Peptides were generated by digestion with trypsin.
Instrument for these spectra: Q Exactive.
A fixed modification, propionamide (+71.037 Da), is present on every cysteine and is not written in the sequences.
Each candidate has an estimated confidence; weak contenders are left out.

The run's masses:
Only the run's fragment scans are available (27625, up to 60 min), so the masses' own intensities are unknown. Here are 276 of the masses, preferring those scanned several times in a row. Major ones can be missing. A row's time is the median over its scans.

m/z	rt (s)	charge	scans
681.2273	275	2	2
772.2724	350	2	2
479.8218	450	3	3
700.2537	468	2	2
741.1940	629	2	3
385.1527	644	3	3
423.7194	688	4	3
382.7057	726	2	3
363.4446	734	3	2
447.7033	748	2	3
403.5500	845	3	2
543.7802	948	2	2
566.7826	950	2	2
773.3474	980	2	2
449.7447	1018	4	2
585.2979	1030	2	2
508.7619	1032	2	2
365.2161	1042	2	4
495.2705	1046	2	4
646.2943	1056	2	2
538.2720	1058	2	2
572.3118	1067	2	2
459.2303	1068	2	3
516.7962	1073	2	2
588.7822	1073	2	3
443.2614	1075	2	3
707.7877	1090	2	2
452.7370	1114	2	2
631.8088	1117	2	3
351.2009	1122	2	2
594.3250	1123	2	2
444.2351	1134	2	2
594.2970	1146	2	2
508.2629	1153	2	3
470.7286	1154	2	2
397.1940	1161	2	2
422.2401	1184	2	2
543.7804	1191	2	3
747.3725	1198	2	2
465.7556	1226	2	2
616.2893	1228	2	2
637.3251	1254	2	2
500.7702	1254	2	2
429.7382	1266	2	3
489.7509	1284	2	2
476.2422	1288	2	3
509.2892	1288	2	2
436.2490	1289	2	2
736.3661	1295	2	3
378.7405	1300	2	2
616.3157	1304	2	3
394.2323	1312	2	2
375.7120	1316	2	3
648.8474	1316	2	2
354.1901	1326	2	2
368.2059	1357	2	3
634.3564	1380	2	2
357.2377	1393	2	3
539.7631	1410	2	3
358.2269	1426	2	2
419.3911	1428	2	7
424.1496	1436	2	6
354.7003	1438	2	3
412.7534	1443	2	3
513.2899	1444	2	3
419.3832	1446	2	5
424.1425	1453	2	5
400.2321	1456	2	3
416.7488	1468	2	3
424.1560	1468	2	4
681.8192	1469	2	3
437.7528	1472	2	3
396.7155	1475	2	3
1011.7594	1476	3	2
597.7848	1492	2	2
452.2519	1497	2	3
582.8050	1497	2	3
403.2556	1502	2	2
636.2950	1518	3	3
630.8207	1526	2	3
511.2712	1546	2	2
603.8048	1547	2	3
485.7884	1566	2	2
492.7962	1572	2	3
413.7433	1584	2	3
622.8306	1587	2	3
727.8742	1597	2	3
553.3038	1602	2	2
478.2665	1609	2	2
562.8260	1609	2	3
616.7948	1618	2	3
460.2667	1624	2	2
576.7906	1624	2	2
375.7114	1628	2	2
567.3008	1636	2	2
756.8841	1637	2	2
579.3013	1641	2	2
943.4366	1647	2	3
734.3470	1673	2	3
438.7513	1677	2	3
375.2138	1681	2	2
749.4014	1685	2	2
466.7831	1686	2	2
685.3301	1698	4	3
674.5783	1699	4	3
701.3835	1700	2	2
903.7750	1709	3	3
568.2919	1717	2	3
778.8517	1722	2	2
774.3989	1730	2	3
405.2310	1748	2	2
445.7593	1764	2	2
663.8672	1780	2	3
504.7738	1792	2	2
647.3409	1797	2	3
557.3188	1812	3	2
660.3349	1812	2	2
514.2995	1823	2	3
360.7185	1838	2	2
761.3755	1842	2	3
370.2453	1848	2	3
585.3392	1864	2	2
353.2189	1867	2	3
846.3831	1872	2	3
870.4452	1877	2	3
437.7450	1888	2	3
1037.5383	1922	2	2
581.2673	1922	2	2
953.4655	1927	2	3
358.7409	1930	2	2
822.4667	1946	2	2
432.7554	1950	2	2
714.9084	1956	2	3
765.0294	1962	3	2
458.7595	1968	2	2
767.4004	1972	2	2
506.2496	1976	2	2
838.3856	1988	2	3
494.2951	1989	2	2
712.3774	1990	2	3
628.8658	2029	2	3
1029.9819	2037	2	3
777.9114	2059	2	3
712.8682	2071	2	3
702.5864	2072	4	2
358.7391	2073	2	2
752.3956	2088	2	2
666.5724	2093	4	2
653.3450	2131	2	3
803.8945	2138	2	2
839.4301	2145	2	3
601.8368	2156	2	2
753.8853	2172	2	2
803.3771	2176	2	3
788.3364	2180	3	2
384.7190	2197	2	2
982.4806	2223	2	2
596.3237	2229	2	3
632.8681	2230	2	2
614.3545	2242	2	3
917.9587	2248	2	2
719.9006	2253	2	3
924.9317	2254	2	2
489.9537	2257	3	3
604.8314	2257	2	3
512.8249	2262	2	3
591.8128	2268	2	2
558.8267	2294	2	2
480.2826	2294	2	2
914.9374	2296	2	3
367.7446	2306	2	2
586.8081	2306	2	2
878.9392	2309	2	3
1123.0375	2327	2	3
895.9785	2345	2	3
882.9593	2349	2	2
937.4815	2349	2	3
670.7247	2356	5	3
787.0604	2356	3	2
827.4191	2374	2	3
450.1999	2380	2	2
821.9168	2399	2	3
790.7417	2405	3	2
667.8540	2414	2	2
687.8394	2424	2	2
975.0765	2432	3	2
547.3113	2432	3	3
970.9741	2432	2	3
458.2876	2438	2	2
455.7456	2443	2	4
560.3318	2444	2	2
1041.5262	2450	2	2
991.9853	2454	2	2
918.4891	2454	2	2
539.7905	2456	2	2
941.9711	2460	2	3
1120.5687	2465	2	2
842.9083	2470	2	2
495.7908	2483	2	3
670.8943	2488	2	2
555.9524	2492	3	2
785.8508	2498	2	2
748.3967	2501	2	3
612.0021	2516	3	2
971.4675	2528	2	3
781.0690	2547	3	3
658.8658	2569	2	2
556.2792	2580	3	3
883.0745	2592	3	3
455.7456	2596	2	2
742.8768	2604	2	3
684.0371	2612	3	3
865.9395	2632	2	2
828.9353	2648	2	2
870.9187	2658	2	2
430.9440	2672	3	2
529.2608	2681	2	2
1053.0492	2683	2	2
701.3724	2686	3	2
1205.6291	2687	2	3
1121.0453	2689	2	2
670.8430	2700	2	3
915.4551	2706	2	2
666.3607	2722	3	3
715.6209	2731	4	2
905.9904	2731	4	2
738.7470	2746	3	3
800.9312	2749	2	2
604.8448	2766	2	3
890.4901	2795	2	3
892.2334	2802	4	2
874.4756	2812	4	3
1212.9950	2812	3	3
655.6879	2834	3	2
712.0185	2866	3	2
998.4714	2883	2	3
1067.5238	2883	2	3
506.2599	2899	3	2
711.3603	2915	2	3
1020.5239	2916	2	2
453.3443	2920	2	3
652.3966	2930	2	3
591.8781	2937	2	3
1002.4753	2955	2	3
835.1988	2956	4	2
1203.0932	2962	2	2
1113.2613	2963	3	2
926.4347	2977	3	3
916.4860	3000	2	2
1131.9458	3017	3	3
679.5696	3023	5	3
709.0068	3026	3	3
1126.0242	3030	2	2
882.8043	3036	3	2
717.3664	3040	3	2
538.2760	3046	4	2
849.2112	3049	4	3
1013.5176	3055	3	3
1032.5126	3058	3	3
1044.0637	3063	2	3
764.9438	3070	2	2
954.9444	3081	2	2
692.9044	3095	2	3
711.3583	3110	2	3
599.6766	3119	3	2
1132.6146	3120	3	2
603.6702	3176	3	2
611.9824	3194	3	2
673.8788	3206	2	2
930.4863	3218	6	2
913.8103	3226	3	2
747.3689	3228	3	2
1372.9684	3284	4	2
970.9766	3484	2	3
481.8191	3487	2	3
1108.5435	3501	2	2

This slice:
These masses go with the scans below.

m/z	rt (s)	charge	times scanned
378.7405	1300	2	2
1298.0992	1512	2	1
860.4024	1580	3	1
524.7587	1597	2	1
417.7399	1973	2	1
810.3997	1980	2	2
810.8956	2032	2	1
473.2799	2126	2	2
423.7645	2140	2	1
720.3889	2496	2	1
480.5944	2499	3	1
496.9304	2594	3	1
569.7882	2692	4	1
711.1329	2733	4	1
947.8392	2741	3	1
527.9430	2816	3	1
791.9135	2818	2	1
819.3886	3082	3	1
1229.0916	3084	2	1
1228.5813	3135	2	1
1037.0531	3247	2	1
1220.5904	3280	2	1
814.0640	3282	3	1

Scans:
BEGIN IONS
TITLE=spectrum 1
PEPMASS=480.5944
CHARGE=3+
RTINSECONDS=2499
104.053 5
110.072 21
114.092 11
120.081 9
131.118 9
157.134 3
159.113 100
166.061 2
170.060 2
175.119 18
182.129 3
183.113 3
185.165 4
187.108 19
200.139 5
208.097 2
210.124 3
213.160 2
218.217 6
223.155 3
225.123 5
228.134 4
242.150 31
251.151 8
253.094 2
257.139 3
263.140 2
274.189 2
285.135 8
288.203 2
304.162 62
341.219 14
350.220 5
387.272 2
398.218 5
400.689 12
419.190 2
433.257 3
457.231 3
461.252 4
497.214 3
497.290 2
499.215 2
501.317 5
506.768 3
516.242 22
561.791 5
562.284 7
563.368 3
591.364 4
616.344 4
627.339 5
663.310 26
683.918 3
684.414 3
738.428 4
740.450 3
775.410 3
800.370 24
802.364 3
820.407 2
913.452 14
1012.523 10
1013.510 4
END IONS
Peaks accounted for:
m/z 110.072: Imm-H
m/z 120.081: Imm-F
m/z 159.113: a2
m/z 175.119: y1
m/z 185.165: int. VL-CO
m/z 187.108: b2
m/z 200.139: int. QV-CO
m/z 213.160: int. VL
m/z 223.155: int. LH-CO
m/z 228.134: int. QV
m/z 242.150: int. LQ
m/z 251.151: int. LH
m/z 257.139: int. HF-CO
m/z 285.135: int. HF
m/z 304.162: y2
m/z 341.219: int. VLQ
m/z 350.220: int. VLH
m/z 398.218: int. LHF
m/z 400.689: y6++
m/z 419.190: y3
m/z 457.231: y7++
m/z 497.214: int. HFPD
m/z 497.290: int. VLHF
m/z 499.215: y4-NH3
m/z 506.768: y8++
m/z 516.242: y4
m/z 561.791: y9-H2O++
m/z 562.284: y9-NH3++
m/z 627.339: y10++
m/z 663.310: y5
m/z 800.370: y6
m/z 913.452: y7
m/z 1012.523: y8
Candidates, best first:
#1 SVLQVLHFPDER (firm)

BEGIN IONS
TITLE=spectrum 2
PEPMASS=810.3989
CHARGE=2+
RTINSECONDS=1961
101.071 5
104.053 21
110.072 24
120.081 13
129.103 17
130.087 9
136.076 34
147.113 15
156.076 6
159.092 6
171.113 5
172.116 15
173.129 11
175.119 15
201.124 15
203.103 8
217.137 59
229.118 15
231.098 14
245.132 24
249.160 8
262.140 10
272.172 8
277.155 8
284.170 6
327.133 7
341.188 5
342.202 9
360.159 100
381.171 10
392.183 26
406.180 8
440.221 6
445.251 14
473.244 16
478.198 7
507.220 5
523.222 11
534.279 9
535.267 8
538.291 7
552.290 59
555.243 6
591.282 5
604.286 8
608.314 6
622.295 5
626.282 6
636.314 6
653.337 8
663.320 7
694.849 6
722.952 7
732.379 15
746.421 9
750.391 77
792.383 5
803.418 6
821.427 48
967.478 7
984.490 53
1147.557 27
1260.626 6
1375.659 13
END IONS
Peaks accounted for:
m/z 104.053: Imm-M
m/z 110.072: Imm-H
m/z 129.103: y1-H2O
m/z 130.087: y1-NH3
m/z 136.076: Imm-Y
m/z 147.113: y1
m/z 201.124: int. ID-CO
m/z 217.137: a2
m/z 229.118: int. ID
m/z 245.132: b2
m/z 249.160: int. LY-CO
m/z 277.155: int. LY
m/z 284.170: y2
m/z 327.133: int. YY
m/z 342.202: int. IDL
m/z 360.159: b3
m/z 392.183: int. DLY
m/z 440.221: int. LYY
m/z 445.251: a4
m/z 473.244: b4
m/z 535.267: y5-NH3
m/z 552.290: y5
m/z 555.243: int. DLYY
m/z 604.286: int. PTPNGH
m/z 608.314: a5
m/z 636.314: b5
m/z 653.337: y6
m/z 732.379: y7-H2O
m/z 750.391: y7
m/z 803.418: y8-H2O
m/z 821.427: y8
m/z 984.490: y9
m/z 1147.557: y10
m/z 1260.626: y11
m/z 1375.659: y12
Candidates, best first:
#1 MIDLYYAPTPNGHK (firm)

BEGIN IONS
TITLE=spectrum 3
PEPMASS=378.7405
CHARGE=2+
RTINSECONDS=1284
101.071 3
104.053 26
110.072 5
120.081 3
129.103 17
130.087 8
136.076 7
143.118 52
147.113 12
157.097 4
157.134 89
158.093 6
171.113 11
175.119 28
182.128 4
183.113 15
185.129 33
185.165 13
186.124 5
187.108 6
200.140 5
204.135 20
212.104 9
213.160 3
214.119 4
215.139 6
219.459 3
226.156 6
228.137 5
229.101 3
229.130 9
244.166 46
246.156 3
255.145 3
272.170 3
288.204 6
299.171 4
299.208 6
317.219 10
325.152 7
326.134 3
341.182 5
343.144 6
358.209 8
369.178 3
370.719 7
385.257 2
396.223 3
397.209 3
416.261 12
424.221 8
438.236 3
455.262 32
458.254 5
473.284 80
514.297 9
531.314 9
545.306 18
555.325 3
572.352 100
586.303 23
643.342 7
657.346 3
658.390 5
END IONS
Peaks accounted for:
m/z 129.103: int. VG-CO
m/z 143.118: int. GI-CO
m/z 157.097: int. VG
m/z 157.134: a2
m/z 158.093: y1-NH3
m/z 171.113: int. GI
m/z 175.119: y1
m/z 185.129: b2
m/z 185.165: int. IV-CO
m/z 213.160: int. IV
m/z 214.119: int. VGG
m/z 228.137: int. GGI
m/z 229.130: y2-NH3
m/z 246.156: y2
m/z 299.171: int. GGIA
m/z 416.261: y4
m/z 473.284: y5
m/z 555.325: y6-NH3
m/z 572.352: y6
Candidates, best first:
#1 AIVGGIAR (good)

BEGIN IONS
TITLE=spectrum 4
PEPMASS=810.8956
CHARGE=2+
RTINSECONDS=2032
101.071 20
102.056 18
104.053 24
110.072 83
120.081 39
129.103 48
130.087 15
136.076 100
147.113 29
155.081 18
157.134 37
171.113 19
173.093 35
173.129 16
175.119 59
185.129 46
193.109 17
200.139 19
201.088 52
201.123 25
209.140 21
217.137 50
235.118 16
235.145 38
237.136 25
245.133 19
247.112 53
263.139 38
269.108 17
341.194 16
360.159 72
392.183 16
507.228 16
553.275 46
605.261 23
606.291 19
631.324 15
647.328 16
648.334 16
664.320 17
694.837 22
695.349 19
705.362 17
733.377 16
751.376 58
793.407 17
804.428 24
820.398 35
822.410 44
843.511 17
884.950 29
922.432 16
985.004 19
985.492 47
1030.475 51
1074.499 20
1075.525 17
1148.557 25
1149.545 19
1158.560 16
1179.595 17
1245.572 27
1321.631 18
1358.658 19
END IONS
Against scan 2, this peptide measures about 0.99 Da heavier. Recurring here: scan 2's b2, b3 and y1. Shifted by that mass: that scan's y5 to 553.275, y7 to 751.376, y8 to 822.410, y9 to 985.492, y10 to 1148.557.
Peaks accounted for:
m/z 104.053: Imm-M
m/z 110.072: Imm-H
m/z 129.103: y1-H2O
m/z 130.087: y1-NH3
m/z 136.076: Imm-Y
m/z 147.113: y1
m/z 217.137: a2
m/z 245.133: b2
m/z 341.194: y3
m/z 360.159: b3
m/z 392.183: int. DLY
m/z 553.275: y5
m/z 631.324: y11++
m/z 751.376: y7
m/z 822.410: y8
m/z 985.492: y9
m/z 1148.557: y10
m/z 1358.658: y12-H2O
Candidates, best first:
#1 MIDLYYAPTPN[Deamidated]GHK (good)

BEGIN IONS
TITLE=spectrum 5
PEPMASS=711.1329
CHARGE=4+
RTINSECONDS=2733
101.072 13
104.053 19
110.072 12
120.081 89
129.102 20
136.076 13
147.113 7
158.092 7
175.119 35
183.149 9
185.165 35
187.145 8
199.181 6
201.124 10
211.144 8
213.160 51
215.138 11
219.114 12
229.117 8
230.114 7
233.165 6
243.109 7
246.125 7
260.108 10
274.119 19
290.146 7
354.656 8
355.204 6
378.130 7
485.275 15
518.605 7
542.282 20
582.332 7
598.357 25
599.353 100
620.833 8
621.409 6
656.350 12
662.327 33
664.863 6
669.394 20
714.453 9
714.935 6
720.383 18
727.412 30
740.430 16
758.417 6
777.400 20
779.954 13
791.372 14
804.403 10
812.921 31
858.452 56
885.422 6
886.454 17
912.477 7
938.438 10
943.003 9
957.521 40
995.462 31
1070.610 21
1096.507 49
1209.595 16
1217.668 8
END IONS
Peaks accounted for:
m/z 101.072: Imm-Q
m/z 104.053: Imm-M
m/z 120.081: Imm-F
m/z 158.092: y1-NH3
m/z 175.119: y1
m/z 185.165: int. LV-CO
m/z 211.144: b2-NH3
m/z 213.160: int. LV
m/z 219.114: int. AF
m/z 243.109: int. QN
m/z 260.108: int. MQ
m/z 290.146: y2
m/z 355.204: y6-H2O++
m/z 485.275: b5
m/z 518.605: b16+++
m/z 542.282: b17+++
m/z 582.332: y5-NH3
m/z 598.357: b6
m/z 599.353: y5
m/z 620.833: b13++
m/z 656.350: b14++
m/z 669.394: b7
m/z 720.383: b15++
m/z 727.412: y6
m/z 740.430: b8
m/z 777.400: b16++
m/z 804.403: b17-NH3++
m/z 812.921: b17++
m/z 858.452: y7
m/z 886.454: b18++
m/z 912.477: b10
m/z 943.003: b19++
m/z 957.521: y8
m/z 1070.610: y9
m/z 1217.668: y10
Candidates, best first:
#1 KVDAAIAAGDKEAAQNAFLVMQPLVDR (firm)

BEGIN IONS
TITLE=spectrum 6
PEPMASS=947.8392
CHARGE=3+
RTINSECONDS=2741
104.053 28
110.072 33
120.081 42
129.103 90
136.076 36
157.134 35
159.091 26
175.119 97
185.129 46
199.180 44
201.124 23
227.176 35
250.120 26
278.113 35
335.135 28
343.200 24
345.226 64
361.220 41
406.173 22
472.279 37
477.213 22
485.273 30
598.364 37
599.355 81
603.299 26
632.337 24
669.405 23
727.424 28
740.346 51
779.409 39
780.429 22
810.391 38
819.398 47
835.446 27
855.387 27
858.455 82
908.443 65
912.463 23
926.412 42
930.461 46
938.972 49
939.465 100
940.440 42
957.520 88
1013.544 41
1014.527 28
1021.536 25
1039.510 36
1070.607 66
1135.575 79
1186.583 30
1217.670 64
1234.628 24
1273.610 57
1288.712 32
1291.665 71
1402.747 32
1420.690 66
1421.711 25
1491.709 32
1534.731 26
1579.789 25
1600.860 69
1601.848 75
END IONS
The same neutral mass as scan 5, at another charge and at about the same time. Recurring here: scan 5's b10, y1, y5, y6, y7, y8, y9 and y10.
Peaks accounted for:
m/z 104.053: Imm-M
m/z 120.081: Imm-F
m/z 175.119: y1
m/z 343.200: b3
m/z 485.273: b5
m/z 598.364: b6
m/z 599.355: y5
m/z 669.405: b7
m/z 727.424: y6
m/z 780.429: b9-NH3
m/z 858.455: y7
m/z 912.463: b10
m/z 957.520: y8
m/z 1014.527: y18-NH3++
m/z 1070.607: y9
m/z 1217.670: y10
m/z 1288.712: y11
m/z 1402.747: y12
m/z 1421.711: b15-H2O
m/z 1601.848: y14
Candidates, best first:
#1 KVDAAIAAGDKEAAQNAFLVMQPLVDR (firm)
Likely interfering peptide: ALMGTEGVNIEFTADGIR/2 at m/z 947.48, with b2 185.129, y3 345.226, y6 632.337, y7 779.409, y9 1021.536, y10 1135.575, y12 1291.665

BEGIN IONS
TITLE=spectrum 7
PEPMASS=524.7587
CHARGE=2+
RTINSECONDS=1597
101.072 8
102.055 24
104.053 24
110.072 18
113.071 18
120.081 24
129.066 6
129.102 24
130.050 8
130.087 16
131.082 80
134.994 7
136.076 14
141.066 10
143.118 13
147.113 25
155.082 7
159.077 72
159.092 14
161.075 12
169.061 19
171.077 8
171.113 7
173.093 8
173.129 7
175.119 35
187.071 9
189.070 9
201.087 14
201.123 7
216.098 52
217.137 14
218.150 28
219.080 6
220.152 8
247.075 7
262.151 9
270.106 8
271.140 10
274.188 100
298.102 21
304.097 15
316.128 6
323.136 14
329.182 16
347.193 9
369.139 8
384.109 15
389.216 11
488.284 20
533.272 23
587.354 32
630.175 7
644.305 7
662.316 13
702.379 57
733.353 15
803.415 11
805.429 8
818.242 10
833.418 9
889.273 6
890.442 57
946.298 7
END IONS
Peaks accounted for:
m/z 101.072: int. AG-CO
m/z 104.053: Imm-M
m/z 129.066: int. AG
m/z 131.082: a2
m/z 141.066: b2-H2O
m/z 159.077: b2
m/z 161.075: int. GM-CO
m/z 175.119: y1
m/z 189.070: int. GM
m/z 216.098: b3
m/z 219.080: int. MD-CO
m/z 247.075: int. MD
m/z 274.188: y2
m/z 304.097: int. GMD
m/z 389.216: y3
m/z 488.284: y4
m/z 587.354: y5
m/z 702.379: y6
m/z 833.418: y7
m/z 890.442: y8
Candidates, best first:
#1 SAGMDVVDVR (firm)

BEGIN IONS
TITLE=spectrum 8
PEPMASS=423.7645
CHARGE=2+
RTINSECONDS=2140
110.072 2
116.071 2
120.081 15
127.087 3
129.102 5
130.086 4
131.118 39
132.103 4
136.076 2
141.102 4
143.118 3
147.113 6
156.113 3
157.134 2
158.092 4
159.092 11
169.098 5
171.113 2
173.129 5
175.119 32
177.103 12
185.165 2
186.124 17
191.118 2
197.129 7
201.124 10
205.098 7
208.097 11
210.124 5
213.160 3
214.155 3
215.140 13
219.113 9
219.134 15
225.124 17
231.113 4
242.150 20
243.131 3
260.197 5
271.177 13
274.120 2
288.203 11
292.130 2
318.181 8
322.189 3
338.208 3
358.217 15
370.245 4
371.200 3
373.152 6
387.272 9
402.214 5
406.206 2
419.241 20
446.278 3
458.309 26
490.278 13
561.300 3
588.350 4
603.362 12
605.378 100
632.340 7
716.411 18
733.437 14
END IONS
Peaks accounted for:
m/z 120.081: Imm-F
m/z 143.118: int. AV-CO
m/z 158.092: y1-NH3
m/z 171.113: int. AV
m/z 175.119: y1
m/z 185.165: int. VL-CO
m/z 191.118: int. FA-CO
m/z 213.160: int. VL
m/z 214.155: a2
m/z 219.113: int. FA
m/z 225.124: b2-NH3
m/z 242.150: b2
m/z 271.177: y2-NH3
m/z 288.203: y2
m/z 318.181: int. FAV
m/z 370.245: y3-NH3
m/z 387.272: y3
m/z 458.309: y4
m/z 588.350: y5-NH3
m/z 605.378: y5
m/z 716.411: y6-NH3
m/z 733.437: y6
Candidates, best first:
#1 LQFAVLR (firm)

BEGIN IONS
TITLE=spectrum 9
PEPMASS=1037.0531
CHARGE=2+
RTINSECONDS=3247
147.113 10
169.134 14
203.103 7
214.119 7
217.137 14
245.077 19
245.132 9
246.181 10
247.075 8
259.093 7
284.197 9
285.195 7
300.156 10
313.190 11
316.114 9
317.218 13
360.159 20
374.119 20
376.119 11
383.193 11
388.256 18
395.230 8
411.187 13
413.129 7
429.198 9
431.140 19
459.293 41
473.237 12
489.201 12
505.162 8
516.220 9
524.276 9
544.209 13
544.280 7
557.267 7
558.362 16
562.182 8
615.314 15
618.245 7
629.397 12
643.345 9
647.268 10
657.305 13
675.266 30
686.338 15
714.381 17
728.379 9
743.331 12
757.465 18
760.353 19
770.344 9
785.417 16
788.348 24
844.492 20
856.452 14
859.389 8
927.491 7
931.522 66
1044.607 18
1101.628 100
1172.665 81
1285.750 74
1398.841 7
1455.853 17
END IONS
Peaks accounted for:
m/z 147.113: y1
m/z 214.119: int. AAA
m/z 217.137: a2
m/z 245.077: int. DE
m/z 245.132: b2
m/z 246.181: y2
m/z 247.075: int. MD
m/z 259.093: int. EE
m/z 284.197: int. GIL
m/z 300.156: int. EGI
m/z 313.190: int. AAVA
m/z 316.114: int. EEG
m/z 317.218: y3
m/z 360.159: b3
m/z 374.119: int. DEE
m/z 376.119: int. MDE
m/z 388.256: y4
m/z 429.198: int. EEGI
m/z 431.140: int. DEEG
m/z 459.293: y5
m/z 489.201: b4
m/z 505.162: int. MDEE
m/z 558.362: y6
m/z 618.245: b5
m/z 629.397: y7
m/z 647.268: a6
m/z 675.266: b6
m/z 760.353: a7
m/z 770.344: b7-H2O
m/z 788.348: b7
m/z 844.492: y10
m/z 931.522: y11
m/z 1044.607: y12
m/z 1101.628: y13
m/z 1172.665: y14
m/z 1285.750: y15
m/z 1398.841: y16
m/z 1455.853: y17
Candidates, best first:
#1 LMDEEGILAGISSGAAVAAAVK (firm)

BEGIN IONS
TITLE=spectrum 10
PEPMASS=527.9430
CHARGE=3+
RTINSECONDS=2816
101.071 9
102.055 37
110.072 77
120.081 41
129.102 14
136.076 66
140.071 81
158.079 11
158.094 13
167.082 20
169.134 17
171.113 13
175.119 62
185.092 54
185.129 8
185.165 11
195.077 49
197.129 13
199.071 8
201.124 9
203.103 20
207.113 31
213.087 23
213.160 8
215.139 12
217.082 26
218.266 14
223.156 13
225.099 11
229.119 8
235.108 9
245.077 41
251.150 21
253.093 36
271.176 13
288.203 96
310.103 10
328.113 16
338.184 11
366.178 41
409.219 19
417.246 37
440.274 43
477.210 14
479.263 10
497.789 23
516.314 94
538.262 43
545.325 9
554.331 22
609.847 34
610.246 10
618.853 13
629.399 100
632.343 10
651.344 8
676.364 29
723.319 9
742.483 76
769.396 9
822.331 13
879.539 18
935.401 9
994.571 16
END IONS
Peaks accounted for:
m/z 102.055: a1
m/z 110.072: Imm-H
m/z 158.094: y1-NH3
m/z 175.119: y1
m/z 185.165: int. IV-CO
m/z 199.071: int. TD-H2O
m/z 201.124: int. LD-CO
m/z 203.103: a2
m/z 213.087: b2-H2O
m/z 213.160: int. IV
m/z 217.082: int. TD
m/z 223.156: int. HL-CO
m/z 225.099: int. DH-CO
m/z 229.119: int. LD
m/z 245.077: int. DE
m/z 251.150: int. HL
m/z 253.093: int. DH
m/z 271.176: y2-NH3
m/z 288.203: y2
m/z 328.113: b3-H2O
m/z 366.178: int. LDH
m/z 417.246: y3
m/z 440.274: y7++
m/z 477.210: b8++
m/z 479.263: int. LDHL
m/z 497.789: y8++
m/z 516.314: y4
m/z 545.325: y9-H2O++
m/z 554.331: y9++
m/z 609.847: y10-H2O++
m/z 618.853: y10++
m/z 629.399: y5
m/z 676.364: y11++
m/z 742.483: y6
m/z 822.331: b7-H2O
m/z 879.539: y7
m/z 994.571: y8
Candidates, best first:
#1 ETDELDHLIVELR (firm)

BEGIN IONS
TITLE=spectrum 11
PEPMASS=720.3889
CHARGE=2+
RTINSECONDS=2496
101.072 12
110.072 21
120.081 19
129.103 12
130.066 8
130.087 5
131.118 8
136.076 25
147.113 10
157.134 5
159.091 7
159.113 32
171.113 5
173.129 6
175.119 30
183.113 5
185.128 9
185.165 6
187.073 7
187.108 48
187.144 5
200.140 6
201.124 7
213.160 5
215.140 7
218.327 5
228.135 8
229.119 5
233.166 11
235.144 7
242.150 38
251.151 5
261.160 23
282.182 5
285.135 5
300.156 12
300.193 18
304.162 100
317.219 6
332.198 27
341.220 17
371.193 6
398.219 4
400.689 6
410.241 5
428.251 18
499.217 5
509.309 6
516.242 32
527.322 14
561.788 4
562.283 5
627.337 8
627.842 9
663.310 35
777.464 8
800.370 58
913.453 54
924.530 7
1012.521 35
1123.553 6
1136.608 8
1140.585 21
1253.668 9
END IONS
The same neutral mass as scan 1, in a different charge state and at about the same time. Shared peaks include scan 1's y2, y4, y5, y6, y6++, y7, y8 and y10++.
Peaks accounted for:
m/z 101.072: Imm-Q
m/z 110.072: Imm-H
m/z 120.081: Imm-F
m/z 159.113: a2
m/z 175.119: y1
m/z 185.165: int. VL-CO
m/z 187.108: b2
m/z 200.140: int. QV-CO
m/z 213.160: int. VL
m/z 228.135: int. QV
m/z 242.150: int. LQ
m/z 251.151: int. LH
m/z 282.182: b3-H2O
m/z 285.135: int. HF
m/z 300.193: b3
m/z 304.162: y2
m/z 341.220: int. VLQ
m/z 398.219: int. LHF
m/z 400.689: y6++
m/z 410.241: b4-H2O
m/z 428.251: b4
m/z 499.217: y4-NH3
m/z 509.309: b5-H2O
m/z 516.242: y4
m/z 527.322: b5
m/z 561.788: y9-H2O++
m/z 562.283: y9-NH3++
m/z 627.337: y10++
m/z 627.842: y10++ isotope
m/z 663.310: y5
m/z 777.464: b7
m/z 800.370: y6
m/z 913.453: y7
m/z 924.530: b8
m/z 1012.521: y8
m/z 1123.553: y9-NH3
m/z 1136.608: b10
m/z 1140.585: y9
m/z 1253.668: y10
Candidates, best first:
#1 SVLQVLHFPDER (firm)

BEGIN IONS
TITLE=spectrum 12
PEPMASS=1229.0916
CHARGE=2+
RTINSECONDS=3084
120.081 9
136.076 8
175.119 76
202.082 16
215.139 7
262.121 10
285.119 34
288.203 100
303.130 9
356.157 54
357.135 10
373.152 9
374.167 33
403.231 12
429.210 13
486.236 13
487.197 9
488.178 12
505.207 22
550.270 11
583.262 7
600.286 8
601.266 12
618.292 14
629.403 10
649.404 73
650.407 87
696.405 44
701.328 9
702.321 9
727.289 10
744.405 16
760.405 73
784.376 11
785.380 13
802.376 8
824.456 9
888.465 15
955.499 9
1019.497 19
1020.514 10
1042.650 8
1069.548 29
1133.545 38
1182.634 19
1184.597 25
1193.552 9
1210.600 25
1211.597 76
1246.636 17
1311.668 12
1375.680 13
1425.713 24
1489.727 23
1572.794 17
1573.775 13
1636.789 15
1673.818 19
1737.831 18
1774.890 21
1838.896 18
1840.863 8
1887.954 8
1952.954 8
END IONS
Peaks accounted for:
m/z 120.081: Imm-F
m/z 175.119: y1
m/z 202.082: b2
m/z 215.139: int. LT
m/z 262.121: int. FN
m/z 285.119: b3-H2O
m/z 288.203: y2
m/z 303.130: b3
m/z 356.157: b4-H2O
m/z 357.135: b4-NH3
m/z 374.167: b4
m/z 403.231: y3
m/z 486.236: int. QPIM[Oxidation]
m/z 487.197: b5-H2O
m/z 488.178: b5-NH3
m/z 505.207: b5
m/z 550.270: y4
m/z 600.286: b6-H2O
m/z 601.266: b6-NH3
m/z 618.292: b6
m/z 696.405: y6-CH4SO
m/z 701.328: b7-H2O
m/z 702.321: b7-NH3
m/z 760.405: y6
m/z 802.376: b8-H2O
m/z 888.465: y7
m/z 955.499: y8-CH4SO
m/z 1019.497: y8
m/z 1069.548: y9-CH4SO
m/z 1133.545: y9
m/z 1182.634: y10-CH4SO
m/z 1246.636: y10
m/z 1311.668: y11-CH4SO
m/z 1375.680: y11
m/z 1425.713: y12-CH4SO
m/z 1489.727: y12
m/z 1572.794: y13-CH4SO
m/z 1636.789: y13
m/z 1737.831: y14
m/z 1774.890: y15-CH4SO
m/z 1838.896: y15
m/z 1887.954: y16-CH4SO
Candidates, best first:
#1 NSTAMLTTFNEINMQPIM[Oxidation]DLR selected as M+1 (firm)

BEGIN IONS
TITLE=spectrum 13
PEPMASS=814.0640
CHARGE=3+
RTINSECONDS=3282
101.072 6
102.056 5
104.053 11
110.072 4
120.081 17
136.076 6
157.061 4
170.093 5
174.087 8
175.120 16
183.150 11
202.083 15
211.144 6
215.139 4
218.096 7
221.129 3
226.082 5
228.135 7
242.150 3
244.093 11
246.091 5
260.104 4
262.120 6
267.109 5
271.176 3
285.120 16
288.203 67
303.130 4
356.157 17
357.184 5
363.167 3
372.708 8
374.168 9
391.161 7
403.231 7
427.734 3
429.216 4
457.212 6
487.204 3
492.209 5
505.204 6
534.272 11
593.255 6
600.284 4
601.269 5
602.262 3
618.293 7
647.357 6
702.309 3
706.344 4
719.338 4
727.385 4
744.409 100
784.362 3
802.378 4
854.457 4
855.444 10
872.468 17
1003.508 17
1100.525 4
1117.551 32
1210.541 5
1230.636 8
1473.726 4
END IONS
Peaks accounted for:
m/z 101.072: Imm-Q
m/z 102.056: Imm-E
m/z 104.053: Imm-M
m/z 120.081: Imm-F
m/z 174.087: a2
m/z 175.120: y1
m/z 183.150: int. PI-CO
m/z 202.083: b2
m/z 211.144: int. PI
m/z 215.139: int. LT
m/z 218.096: int. NM-CO
m/z 226.082: int. NE-H2O
m/z 228.135: int. IN
m/z 244.093: int. NE
m/z 246.091: int. NM
m/z 262.120: int. FN
m/z 271.176: y2-NH3
m/z 285.120: b3-H2O
m/z 288.203: y2
m/z 303.130: b3
m/z 356.157: b4-H2O
m/z 363.167: int. TFN
m/z 372.708: y6++
m/z 374.168: b4
m/z 391.161: int. FNE
m/z 403.231: y3
m/z 427.734: y7-H2O++
m/z 457.212: int. PIMD
m/z 492.209: int. TFNE
m/z 505.204: b5
m/z 534.272: y4
m/z 600.284: b6-H2O
m/z 601.269: b6-NH3
m/z 618.293: b6
m/z 647.357: y5
m/z 702.309: b7-NH3
m/z 719.338: b7
m/z 727.385: y6-NH3
m/z 744.409: y6
m/z 802.378: b8-H2O
m/z 854.457: y7-H2O
m/z 855.444: y7-NH3
m/z 872.468: y7
m/z 1003.508: y8
m/z 1100.525: y9-NH3
m/z 1117.551: y9
m/z 1210.541: b11
m/z 1230.636: y10
m/z 1473.726: y12
Candidates, best first:
#1 NSTAMLTTFNEINMQPIMDLR (firm)

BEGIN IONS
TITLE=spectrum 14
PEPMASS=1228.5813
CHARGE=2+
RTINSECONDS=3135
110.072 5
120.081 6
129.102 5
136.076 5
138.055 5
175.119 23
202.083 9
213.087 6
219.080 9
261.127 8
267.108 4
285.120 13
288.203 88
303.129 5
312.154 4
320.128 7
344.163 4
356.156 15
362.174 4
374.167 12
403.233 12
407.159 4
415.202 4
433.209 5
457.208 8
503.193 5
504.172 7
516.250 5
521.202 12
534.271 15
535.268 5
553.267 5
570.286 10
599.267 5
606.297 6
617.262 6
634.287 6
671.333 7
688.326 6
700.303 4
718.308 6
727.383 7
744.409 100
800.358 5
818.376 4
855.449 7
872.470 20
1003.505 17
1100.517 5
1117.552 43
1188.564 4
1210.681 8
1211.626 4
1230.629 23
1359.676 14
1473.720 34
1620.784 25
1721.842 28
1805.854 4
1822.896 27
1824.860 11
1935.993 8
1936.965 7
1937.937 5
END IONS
Against scan 13, this peptide measures about 15.98 Da heavier. Shared peaks include scan 13's y3, y4, y6, y7, y8, y9, y10 and y12.
Peaks accounted for:
m/z 120.081: Imm-F
m/z 175.119: y1
m/z 202.083: b2
m/z 219.080: int. AM[Oxidation]
m/z 261.127: int. M[Oxidation]L
m/z 285.120: b3-H2O
m/z 288.203: y2
m/z 303.129: b3
m/z 320.128: int. TAM[Oxidation]
m/z 344.163: int. M[Oxidation]LT-H2O
m/z 356.156: b4-H2O
m/z 362.174: int. M[Oxidation]LT
m/z 374.167: b4
m/z 403.233: y3
m/z 407.159: int. STAM[Oxidation]
m/z 433.209: int. TAM[Oxidation]L
m/z 457.208: b5-CH4SO
m/z 503.193: b5-H2O
m/z 504.172: b5-NH3
m/z 521.202: b5
m/z 534.271: y4
m/z 570.286: b6-CH4SO
m/z 617.262: b6-NH3
m/z 634.287: b6
m/z 671.333: y11-H2O++
m/z 718.308: b7-NH3
m/z 727.383: y6-NH3
m/z 744.409: y6
m/z 818.376: b8-H2O
m/z 855.449: y7-NH3
m/z 872.470: y7
m/z 1003.505: y8
m/z 1100.517: y9-NH3
m/z 1117.552: y9
m/z 1230.629: y10
m/z 1359.676: y11
m/z 1473.720: y12
m/z 1620.784: y13
m/z 1721.842: y14
m/z 1805.854: y15-NH3
m/z 1822.896: y15
Candidates, best first:
#1 NSTAM[Oxidation]LTTFNEINMQPIMDLR (good)

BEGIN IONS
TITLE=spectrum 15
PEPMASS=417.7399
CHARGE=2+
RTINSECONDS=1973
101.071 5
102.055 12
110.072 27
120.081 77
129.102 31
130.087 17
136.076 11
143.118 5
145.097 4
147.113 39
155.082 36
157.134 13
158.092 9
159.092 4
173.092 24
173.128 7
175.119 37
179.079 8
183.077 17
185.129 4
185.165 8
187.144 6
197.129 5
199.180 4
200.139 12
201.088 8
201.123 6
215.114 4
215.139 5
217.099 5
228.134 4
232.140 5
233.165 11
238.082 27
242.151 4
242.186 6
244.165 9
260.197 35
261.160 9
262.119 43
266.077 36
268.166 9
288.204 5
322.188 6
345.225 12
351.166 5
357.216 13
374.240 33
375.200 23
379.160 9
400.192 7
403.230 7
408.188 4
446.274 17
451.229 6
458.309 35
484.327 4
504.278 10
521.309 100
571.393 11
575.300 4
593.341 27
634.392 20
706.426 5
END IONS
Peaks accounted for:
m/z 102.055: a1
m/z 120.081: Imm-F
m/z 129.102: y1-H2O
m/z 130.087: y1-NH3
m/z 147.113: y1
m/z 157.134: int. AI-CO
m/z 173.092: a2
m/z 183.077: b2-H2O
m/z 185.129: int. AI
m/z 200.139: int. NL-CO
m/z 201.088: b2
m/z 228.134: int. NL
m/z 242.186: y2-H2O
m/z 260.197: y2
m/z 261.160: y4++
m/z 262.119: int. FN
m/z 357.216: y3-NH3
m/z 374.240: y3
m/z 375.200: int. IFN
m/z 504.278: y4-NH3
m/z 521.309: y4
m/z 634.392: y5
Candidates, best first:
#1 EAIFNLK (good)

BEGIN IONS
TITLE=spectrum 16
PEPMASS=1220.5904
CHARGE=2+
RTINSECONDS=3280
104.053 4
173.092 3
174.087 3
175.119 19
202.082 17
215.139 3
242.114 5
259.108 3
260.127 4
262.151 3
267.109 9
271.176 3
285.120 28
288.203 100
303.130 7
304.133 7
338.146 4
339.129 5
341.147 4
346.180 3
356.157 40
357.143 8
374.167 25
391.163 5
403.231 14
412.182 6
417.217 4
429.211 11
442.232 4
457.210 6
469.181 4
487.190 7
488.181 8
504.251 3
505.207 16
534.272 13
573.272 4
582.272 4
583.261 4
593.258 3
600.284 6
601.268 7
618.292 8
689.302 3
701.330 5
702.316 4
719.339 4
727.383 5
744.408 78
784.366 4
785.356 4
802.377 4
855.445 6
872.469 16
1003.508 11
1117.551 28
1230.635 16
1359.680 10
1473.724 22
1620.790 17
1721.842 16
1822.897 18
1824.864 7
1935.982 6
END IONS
The same neutral mass as scan 13, in a different charge state and at about the same time. The peaks in common include scan 13's y3, y4, y6, y7, y8, y9, y10 and y12.
Peaks accounted for:
m/z 104.053: Imm-M
m/z 173.092: int. TA
m/z 174.087: a2
m/z 175.119: y1
m/z 202.082: b2
m/z 215.139: int. LT
m/z 242.114: int. STA-H2O
m/z 260.127: int. STA
m/z 271.176: y2-NH3
m/z 285.120: b3-H2O
m/z 288.203: y2
m/z 303.130: b3
m/z 304.133: int. TAM
m/z 346.180: int. MLT
m/z 356.157: b4-H2O
m/z 357.143: b4-NH3
m/z 374.167: b4
m/z 391.163: int. FNE
m/z 403.231: y3
m/z 417.217: int. TAML
m/z 457.210: int. PIMD
m/z 488.181: b5-NH3
m/z 505.207: b5
m/z 534.272: y4
m/z 600.284: b6-H2O
m/z 601.268: b6-NH3
m/z 618.292: b6
m/z 701.330: b7-H2O
m/z 702.316: b7-NH3
m/z 719.339: b7
m/z 727.383: y6-NH3
m/z 744.408: y6
m/z 802.377: b8-H2O
m/z 855.445: y7-NH3
m/z 872.469: y7
m/z 1003.508: y8
m/z 1117.551: y9
m/z 1230.635: y10
m/z 1359.680: y11
m/z 1473.724: y12
m/z 1620.790: y13
m/z 1721.842: y14
m/z 1822.897: y15
m/z 1935.982: y16
Candidates, best first:
#1 NSTAMLTTFNEINMQPIMDLR (firm)

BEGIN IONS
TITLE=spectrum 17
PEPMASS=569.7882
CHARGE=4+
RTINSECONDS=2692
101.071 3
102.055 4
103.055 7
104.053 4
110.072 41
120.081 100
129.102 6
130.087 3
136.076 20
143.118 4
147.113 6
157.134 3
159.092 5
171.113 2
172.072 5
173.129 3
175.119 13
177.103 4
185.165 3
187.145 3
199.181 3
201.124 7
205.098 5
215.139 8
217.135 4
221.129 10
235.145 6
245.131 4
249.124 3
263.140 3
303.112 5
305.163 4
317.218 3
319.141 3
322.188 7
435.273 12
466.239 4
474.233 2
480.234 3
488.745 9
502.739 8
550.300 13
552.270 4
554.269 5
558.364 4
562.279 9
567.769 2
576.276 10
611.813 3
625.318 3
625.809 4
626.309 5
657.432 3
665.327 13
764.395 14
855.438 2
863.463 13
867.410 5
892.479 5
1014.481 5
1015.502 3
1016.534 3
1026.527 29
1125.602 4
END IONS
Peaks accounted for:
m/z 104.053: Imm-M
m/z 110.072: Imm-H
m/z 120.081: Imm-F
m/z 136.076: Imm-Y
m/z 172.072: int. GN
m/z 175.119: y1
m/z 177.103: a2
m/z 187.145: int. TL-CO
m/z 205.098: b2
m/z 215.139: int. TL
m/z 235.145: int. VY-CO
m/z 263.140: int. VY
m/z 303.112: int. GNM
m/z 305.163: y2-NH3
m/z 319.141: b3
m/z 322.188: y2
m/z 435.273: y3
m/z 466.239: int. HTLN
m/z 550.300: y4
m/z 576.276: b10++
m/z 625.809: b11++
m/z 626.309: b11++ isotope
m/z 665.327: y5
m/z 764.395: y6
m/z 855.438: y14-H2O++
m/z 863.463: y7
m/z 1014.481: b9
m/z 1026.527: y8
m/z 1125.602: y9
Candidates, best first:
#1 FGNMVHTLNHVYVVDDIFR (firm)

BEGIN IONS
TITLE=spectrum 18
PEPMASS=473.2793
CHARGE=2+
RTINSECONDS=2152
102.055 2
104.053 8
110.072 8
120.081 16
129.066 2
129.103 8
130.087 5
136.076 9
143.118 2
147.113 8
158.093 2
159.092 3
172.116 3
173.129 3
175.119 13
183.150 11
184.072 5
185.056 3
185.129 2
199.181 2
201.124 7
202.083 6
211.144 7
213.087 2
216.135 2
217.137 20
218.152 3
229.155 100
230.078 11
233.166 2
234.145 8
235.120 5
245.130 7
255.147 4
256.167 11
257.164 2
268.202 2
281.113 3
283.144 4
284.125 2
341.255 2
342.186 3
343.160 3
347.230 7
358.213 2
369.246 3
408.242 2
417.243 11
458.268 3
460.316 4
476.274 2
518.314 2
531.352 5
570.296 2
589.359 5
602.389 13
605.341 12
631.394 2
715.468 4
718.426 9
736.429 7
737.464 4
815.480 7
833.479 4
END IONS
Peaks accounted for:
m/z 129.103: y1-H2O
m/z 130.087: y1-NH3
m/z 147.113: y1
m/z 202.083: a2
m/z 216.135: y2-H2O
m/z 230.078: b2
m/z 234.145: y2
m/z 343.160: b3
m/z 347.230: y3
m/z 460.316: y4
m/z 531.352: y5
m/z 602.389: y6
m/z 715.468: y7
Candidates, best first:
#1 NDIAALLSK selected as M+1 (firm)

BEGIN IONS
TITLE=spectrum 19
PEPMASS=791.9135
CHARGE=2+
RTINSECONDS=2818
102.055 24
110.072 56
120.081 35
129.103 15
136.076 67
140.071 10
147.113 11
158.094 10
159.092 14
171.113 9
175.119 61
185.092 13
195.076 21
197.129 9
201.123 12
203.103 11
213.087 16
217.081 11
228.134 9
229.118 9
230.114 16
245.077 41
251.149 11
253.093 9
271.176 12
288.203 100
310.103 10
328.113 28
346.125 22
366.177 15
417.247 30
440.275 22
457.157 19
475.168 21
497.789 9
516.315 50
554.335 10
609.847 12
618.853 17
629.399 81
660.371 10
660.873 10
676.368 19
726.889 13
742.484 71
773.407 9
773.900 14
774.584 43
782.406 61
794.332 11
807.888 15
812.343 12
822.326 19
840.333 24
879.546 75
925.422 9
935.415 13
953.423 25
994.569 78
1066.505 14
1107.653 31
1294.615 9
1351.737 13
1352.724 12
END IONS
Peaks accounted for:
m/z 102.055: a1
m/z 110.072: Imm-H
m/z 158.094: y1-NH3
m/z 175.119: y1
m/z 201.123: int. LD-CO
m/z 203.103: a2
m/z 213.087: b2-H2O
m/z 217.081: int. TD
m/z 229.118: int. LD
m/z 245.077: int. DE
m/z 251.149: int. HL
m/z 253.093: int. DH
m/z 271.176: y2-NH3
m/z 288.203: y2
m/z 328.113: b3-H2O
m/z 346.125: b3
m/z 366.177: int. LDH
m/z 417.247: y3
m/z 440.275: y7++
m/z 457.157: b4-H2O
m/z 475.168: b4
m/z 497.789: y8++
m/z 516.315: y4
m/z 554.335: y9++
m/z 609.847: y10-H2O++
m/z 618.853: y10++
m/z 629.399: y5
m/z 676.368: y11++
m/z 726.889: y12++
m/z 742.484: y6
m/z 782.406: precursor-H2O++
m/z 812.343: a7
m/z 822.326: b7-H2O
m/z 840.333: b7
m/z 879.546: y7
m/z 925.422: a8
m/z 935.415: b8-H2O
m/z 953.423: b8
m/z 994.569: y8
m/z 1066.505: b9
m/z 1107.653: y9
m/z 1294.615: b11
Candidates, best first:
#1 ETDELDHLIVELR selected as M+1 (firm)

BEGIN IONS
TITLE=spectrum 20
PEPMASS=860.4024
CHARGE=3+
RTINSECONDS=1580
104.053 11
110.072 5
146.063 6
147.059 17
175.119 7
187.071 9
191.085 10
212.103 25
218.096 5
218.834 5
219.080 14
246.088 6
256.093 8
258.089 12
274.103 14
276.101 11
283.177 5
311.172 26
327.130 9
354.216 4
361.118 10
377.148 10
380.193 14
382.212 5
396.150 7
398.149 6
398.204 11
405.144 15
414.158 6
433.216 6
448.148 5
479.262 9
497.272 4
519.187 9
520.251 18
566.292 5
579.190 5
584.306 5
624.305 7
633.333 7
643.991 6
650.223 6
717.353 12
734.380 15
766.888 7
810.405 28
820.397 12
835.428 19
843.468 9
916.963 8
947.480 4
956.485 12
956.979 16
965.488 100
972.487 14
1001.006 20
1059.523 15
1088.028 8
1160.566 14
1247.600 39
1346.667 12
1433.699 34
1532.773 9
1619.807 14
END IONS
Peaks accounted for:
m/z 104.053: Imm-M
m/z 110.072: Imm-H
m/z 175.119: y1
m/z 187.071: int. GE
m/z 191.085: a2
m/z 212.103: int. PN
m/z 219.080: b2
m/z 256.093: int. SGE-H2O
m/z 258.089: b3-H2O
m/z 274.103: int. SGE
m/z 276.101: b3
m/z 311.172: int. PNV
m/z 361.118: int. GEC
m/z 377.148: a4
m/z 382.212: int. APNV
m/z 398.204: int. PNVS
m/z 405.144: b4
m/z 433.216: y5
m/z 448.148: int. SGEC
m/z 497.272: int. PNVSV
m/z 520.251: y6
m/z 579.190: b5
m/z 584.306: int. PNVSVS
m/z 624.305: y13++
m/z 633.333: y7
m/z 650.223: b6
m/z 717.353: y15++
m/z 734.380: y8
m/z 766.888: y16++
m/z 810.405: y17++
m/z 835.428: y9
m/z 916.963: y19++
m/z 956.485: y20-H2O++
m/z 956.979: y20-NH3++
m/z 965.488: y20++
m/z 972.487: y10
m/z 1001.006: y21++
m/z 1059.523: y11
m/z 1088.028: y22++
m/z 1160.566: y12
m/z 1247.600: y13
m/z 1346.667: y14
m/z 1433.699: y15
m/z 1532.773: y16
m/z 1619.807: y17
Candidates, best first:
#1 MSGECAPNVSVSVSTSHTTISGGGSR (firm)

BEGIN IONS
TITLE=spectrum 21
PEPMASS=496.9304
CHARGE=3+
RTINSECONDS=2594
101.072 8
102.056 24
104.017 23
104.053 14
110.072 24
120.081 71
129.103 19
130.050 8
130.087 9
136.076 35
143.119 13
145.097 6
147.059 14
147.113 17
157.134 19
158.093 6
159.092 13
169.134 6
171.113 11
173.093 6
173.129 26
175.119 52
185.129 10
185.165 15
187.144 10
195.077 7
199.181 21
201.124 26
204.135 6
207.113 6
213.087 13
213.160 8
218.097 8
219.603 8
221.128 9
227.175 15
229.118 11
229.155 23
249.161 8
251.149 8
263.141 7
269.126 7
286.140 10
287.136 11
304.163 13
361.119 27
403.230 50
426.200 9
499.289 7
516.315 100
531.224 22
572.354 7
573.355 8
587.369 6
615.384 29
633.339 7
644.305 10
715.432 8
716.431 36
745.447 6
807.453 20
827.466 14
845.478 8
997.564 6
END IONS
Peaks accounted for:
m/z 102.056: Imm-E
m/z 147.059: a1
m/z 158.093: y1-NH3
m/z 175.119: y1
m/z 218.097: a2
m/z 286.140: int. DLG
m/z 287.136: y2-NH3
m/z 304.163: y2
m/z 361.119: b3
m/z 403.230: y3
m/z 499.289: y4-NH3
m/z 516.315: y4
m/z 531.224: b5
m/z 615.384: y5
m/z 644.305: b6
m/z 716.431: y6
m/z 827.466: y7-H2O
m/z 845.478: y7
m/z 997.564: y9-H2O
Candidates, best first:
#1 CADLGLETVLVER (firm)

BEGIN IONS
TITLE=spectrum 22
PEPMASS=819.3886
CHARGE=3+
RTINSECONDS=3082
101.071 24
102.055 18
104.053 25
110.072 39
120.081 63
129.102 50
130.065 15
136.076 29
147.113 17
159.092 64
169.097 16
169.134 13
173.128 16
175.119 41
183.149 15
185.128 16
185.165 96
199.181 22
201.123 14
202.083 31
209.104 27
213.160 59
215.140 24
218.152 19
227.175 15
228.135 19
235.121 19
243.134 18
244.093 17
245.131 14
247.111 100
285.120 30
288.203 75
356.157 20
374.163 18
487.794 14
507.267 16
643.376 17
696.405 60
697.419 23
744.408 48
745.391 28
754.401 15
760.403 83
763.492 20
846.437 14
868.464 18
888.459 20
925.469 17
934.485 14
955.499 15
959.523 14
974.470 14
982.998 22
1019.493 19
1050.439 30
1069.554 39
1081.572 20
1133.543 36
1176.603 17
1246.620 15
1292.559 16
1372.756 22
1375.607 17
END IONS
The same neutral mass as scan 14, at another charge. A modification may sit on another residue here, which would move the fragments between the two sites. Recurring here: scan 14's b2, b4, y1 and y2.
Peaks accounted for:
m/z 101.071: Imm-Q
m/z 102.055: Imm-E
m/z 104.053: Imm-M
m/z 120.081: Imm-F
m/z 175.119: y1
m/z 202.083: b2
m/z 285.120: b3-H2O
m/z 288.203: y2
m/z 356.157: b4-H2O
m/z 374.163: b4
m/z 696.405: y6-CH4SO
m/z 760.403: y6
m/z 888.459: y7
m/z 955.499: y8-CH4SO
m/z 1019.493: y8
m/z 1133.543: y9
m/z 1246.620: y10
Candidates, best first:
#1 NSTAMLTTFNEINMQPIM[Oxidation]DLR (good)

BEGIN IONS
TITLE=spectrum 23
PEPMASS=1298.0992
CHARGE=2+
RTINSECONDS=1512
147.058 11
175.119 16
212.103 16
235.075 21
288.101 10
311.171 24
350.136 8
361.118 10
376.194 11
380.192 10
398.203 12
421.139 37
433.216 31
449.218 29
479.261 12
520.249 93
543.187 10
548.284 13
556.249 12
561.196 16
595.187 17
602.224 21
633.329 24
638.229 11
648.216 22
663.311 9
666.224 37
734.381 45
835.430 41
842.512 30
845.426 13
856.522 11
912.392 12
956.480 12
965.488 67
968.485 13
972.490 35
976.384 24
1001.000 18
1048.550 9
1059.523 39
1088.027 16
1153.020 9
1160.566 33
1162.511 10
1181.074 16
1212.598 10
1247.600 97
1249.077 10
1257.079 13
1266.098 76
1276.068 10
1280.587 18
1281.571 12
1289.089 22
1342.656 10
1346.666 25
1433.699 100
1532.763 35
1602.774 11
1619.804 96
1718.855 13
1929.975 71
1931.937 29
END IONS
Relative to scan 20, the neutral mass is about 16.00 Da heavier. The peaks in common include scan 20's y13, y14, y15, y16, y17, y20++, y21++ and y22++. Moved by the same mass: scan 20's b2 to 235.075, b4 to 421.139, b5 to 595.187, b6 to 666.224.
Peaks accounted for:
m/z 175.119: y1
m/z 212.103: int. PN
m/z 235.075: b2
m/z 311.171: int. PNV
m/z 361.118: int. GEC
m/z 376.194: y4
m/z 398.203: int. PNVS
m/z 421.139: b4
m/z 433.216: y5
m/z 520.249: y6
m/z 595.187: b5
m/z 602.224: b6-CH4SO
m/z 633.329: y7
m/z 638.229: a6
m/z 648.216: b6-H2O
m/z 666.224: b6
m/z 734.381: y8
m/z 835.430: y9
m/z 912.392: b9-CH4SO
m/z 956.480: y20-H2O++
m/z 965.488: y20++
m/z 972.490: y10
m/z 976.384: b9
m/z 1001.000: y21++
m/z 1059.523: y11
m/z 1088.027: y22++
m/z 1160.566: y12
m/z 1181.074: y24++
m/z 1247.600: y13
m/z 1266.098: precursor-CH4SO++
m/z 1289.089: precursor-H2O++
m/z 1346.666: y14
m/z 1433.699: y15
m/z 1532.763: y16
m/z 1602.774: y17-NH3
m/z 1619.804: y17
m/z 1718.855: y18
m/z 1929.975: y20
Candidates, best first:
#1 M[Oxidation]SGECAPNVSVSVSTSHTTISGGGSR (firm)

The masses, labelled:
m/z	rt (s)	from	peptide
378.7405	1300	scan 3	AIVGGIAR
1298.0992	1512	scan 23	M[Oxidation]SGECAPNVSVSVSTSHTTISGGGSR
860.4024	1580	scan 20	MSGECAPNVSVSVSTSHTTISGGGSR
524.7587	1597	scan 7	SAGMDVVDVR
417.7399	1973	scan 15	EAIFNLK
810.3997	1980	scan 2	MIDLYYAPTPNGHK
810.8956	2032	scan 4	MIDLYYAPTPN[Deamidated]GHK
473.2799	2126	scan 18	NDIAALLSK selected as M+1
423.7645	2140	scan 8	LQFAVLR
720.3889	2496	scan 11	SVLQVLHFPDER
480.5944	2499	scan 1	SVLQVLHFPDER
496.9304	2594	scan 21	CADLGLETVLVER
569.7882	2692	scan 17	FGNMVHTLNHVYVVDDIFR
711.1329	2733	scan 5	KVDAAIAAGDKEAAQNAFLVMQPLVDR
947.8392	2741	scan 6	KVDAAIAAGDKEAAQNAFLVMQPLVDR
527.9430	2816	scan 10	ETDELDHLIVELR
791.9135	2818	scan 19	ETDELDHLIVELR selected as M+1
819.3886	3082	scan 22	NSTAMLTTFNEINMQPIM[Oxidation]DLR
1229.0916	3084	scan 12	NSTAMLTTFNEINMQPIM[Oxidation]DLR selected as M+1
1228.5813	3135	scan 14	NSTAM[Oxidation]LTTFNEINMQPIMDLR
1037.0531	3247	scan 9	LMDEEGILAGISSGAAVAAAVK
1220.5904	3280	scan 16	NSTAMLTTFNEINMQPIMDLR
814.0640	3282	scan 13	NSTAMLTTFNEINMQPIMDLR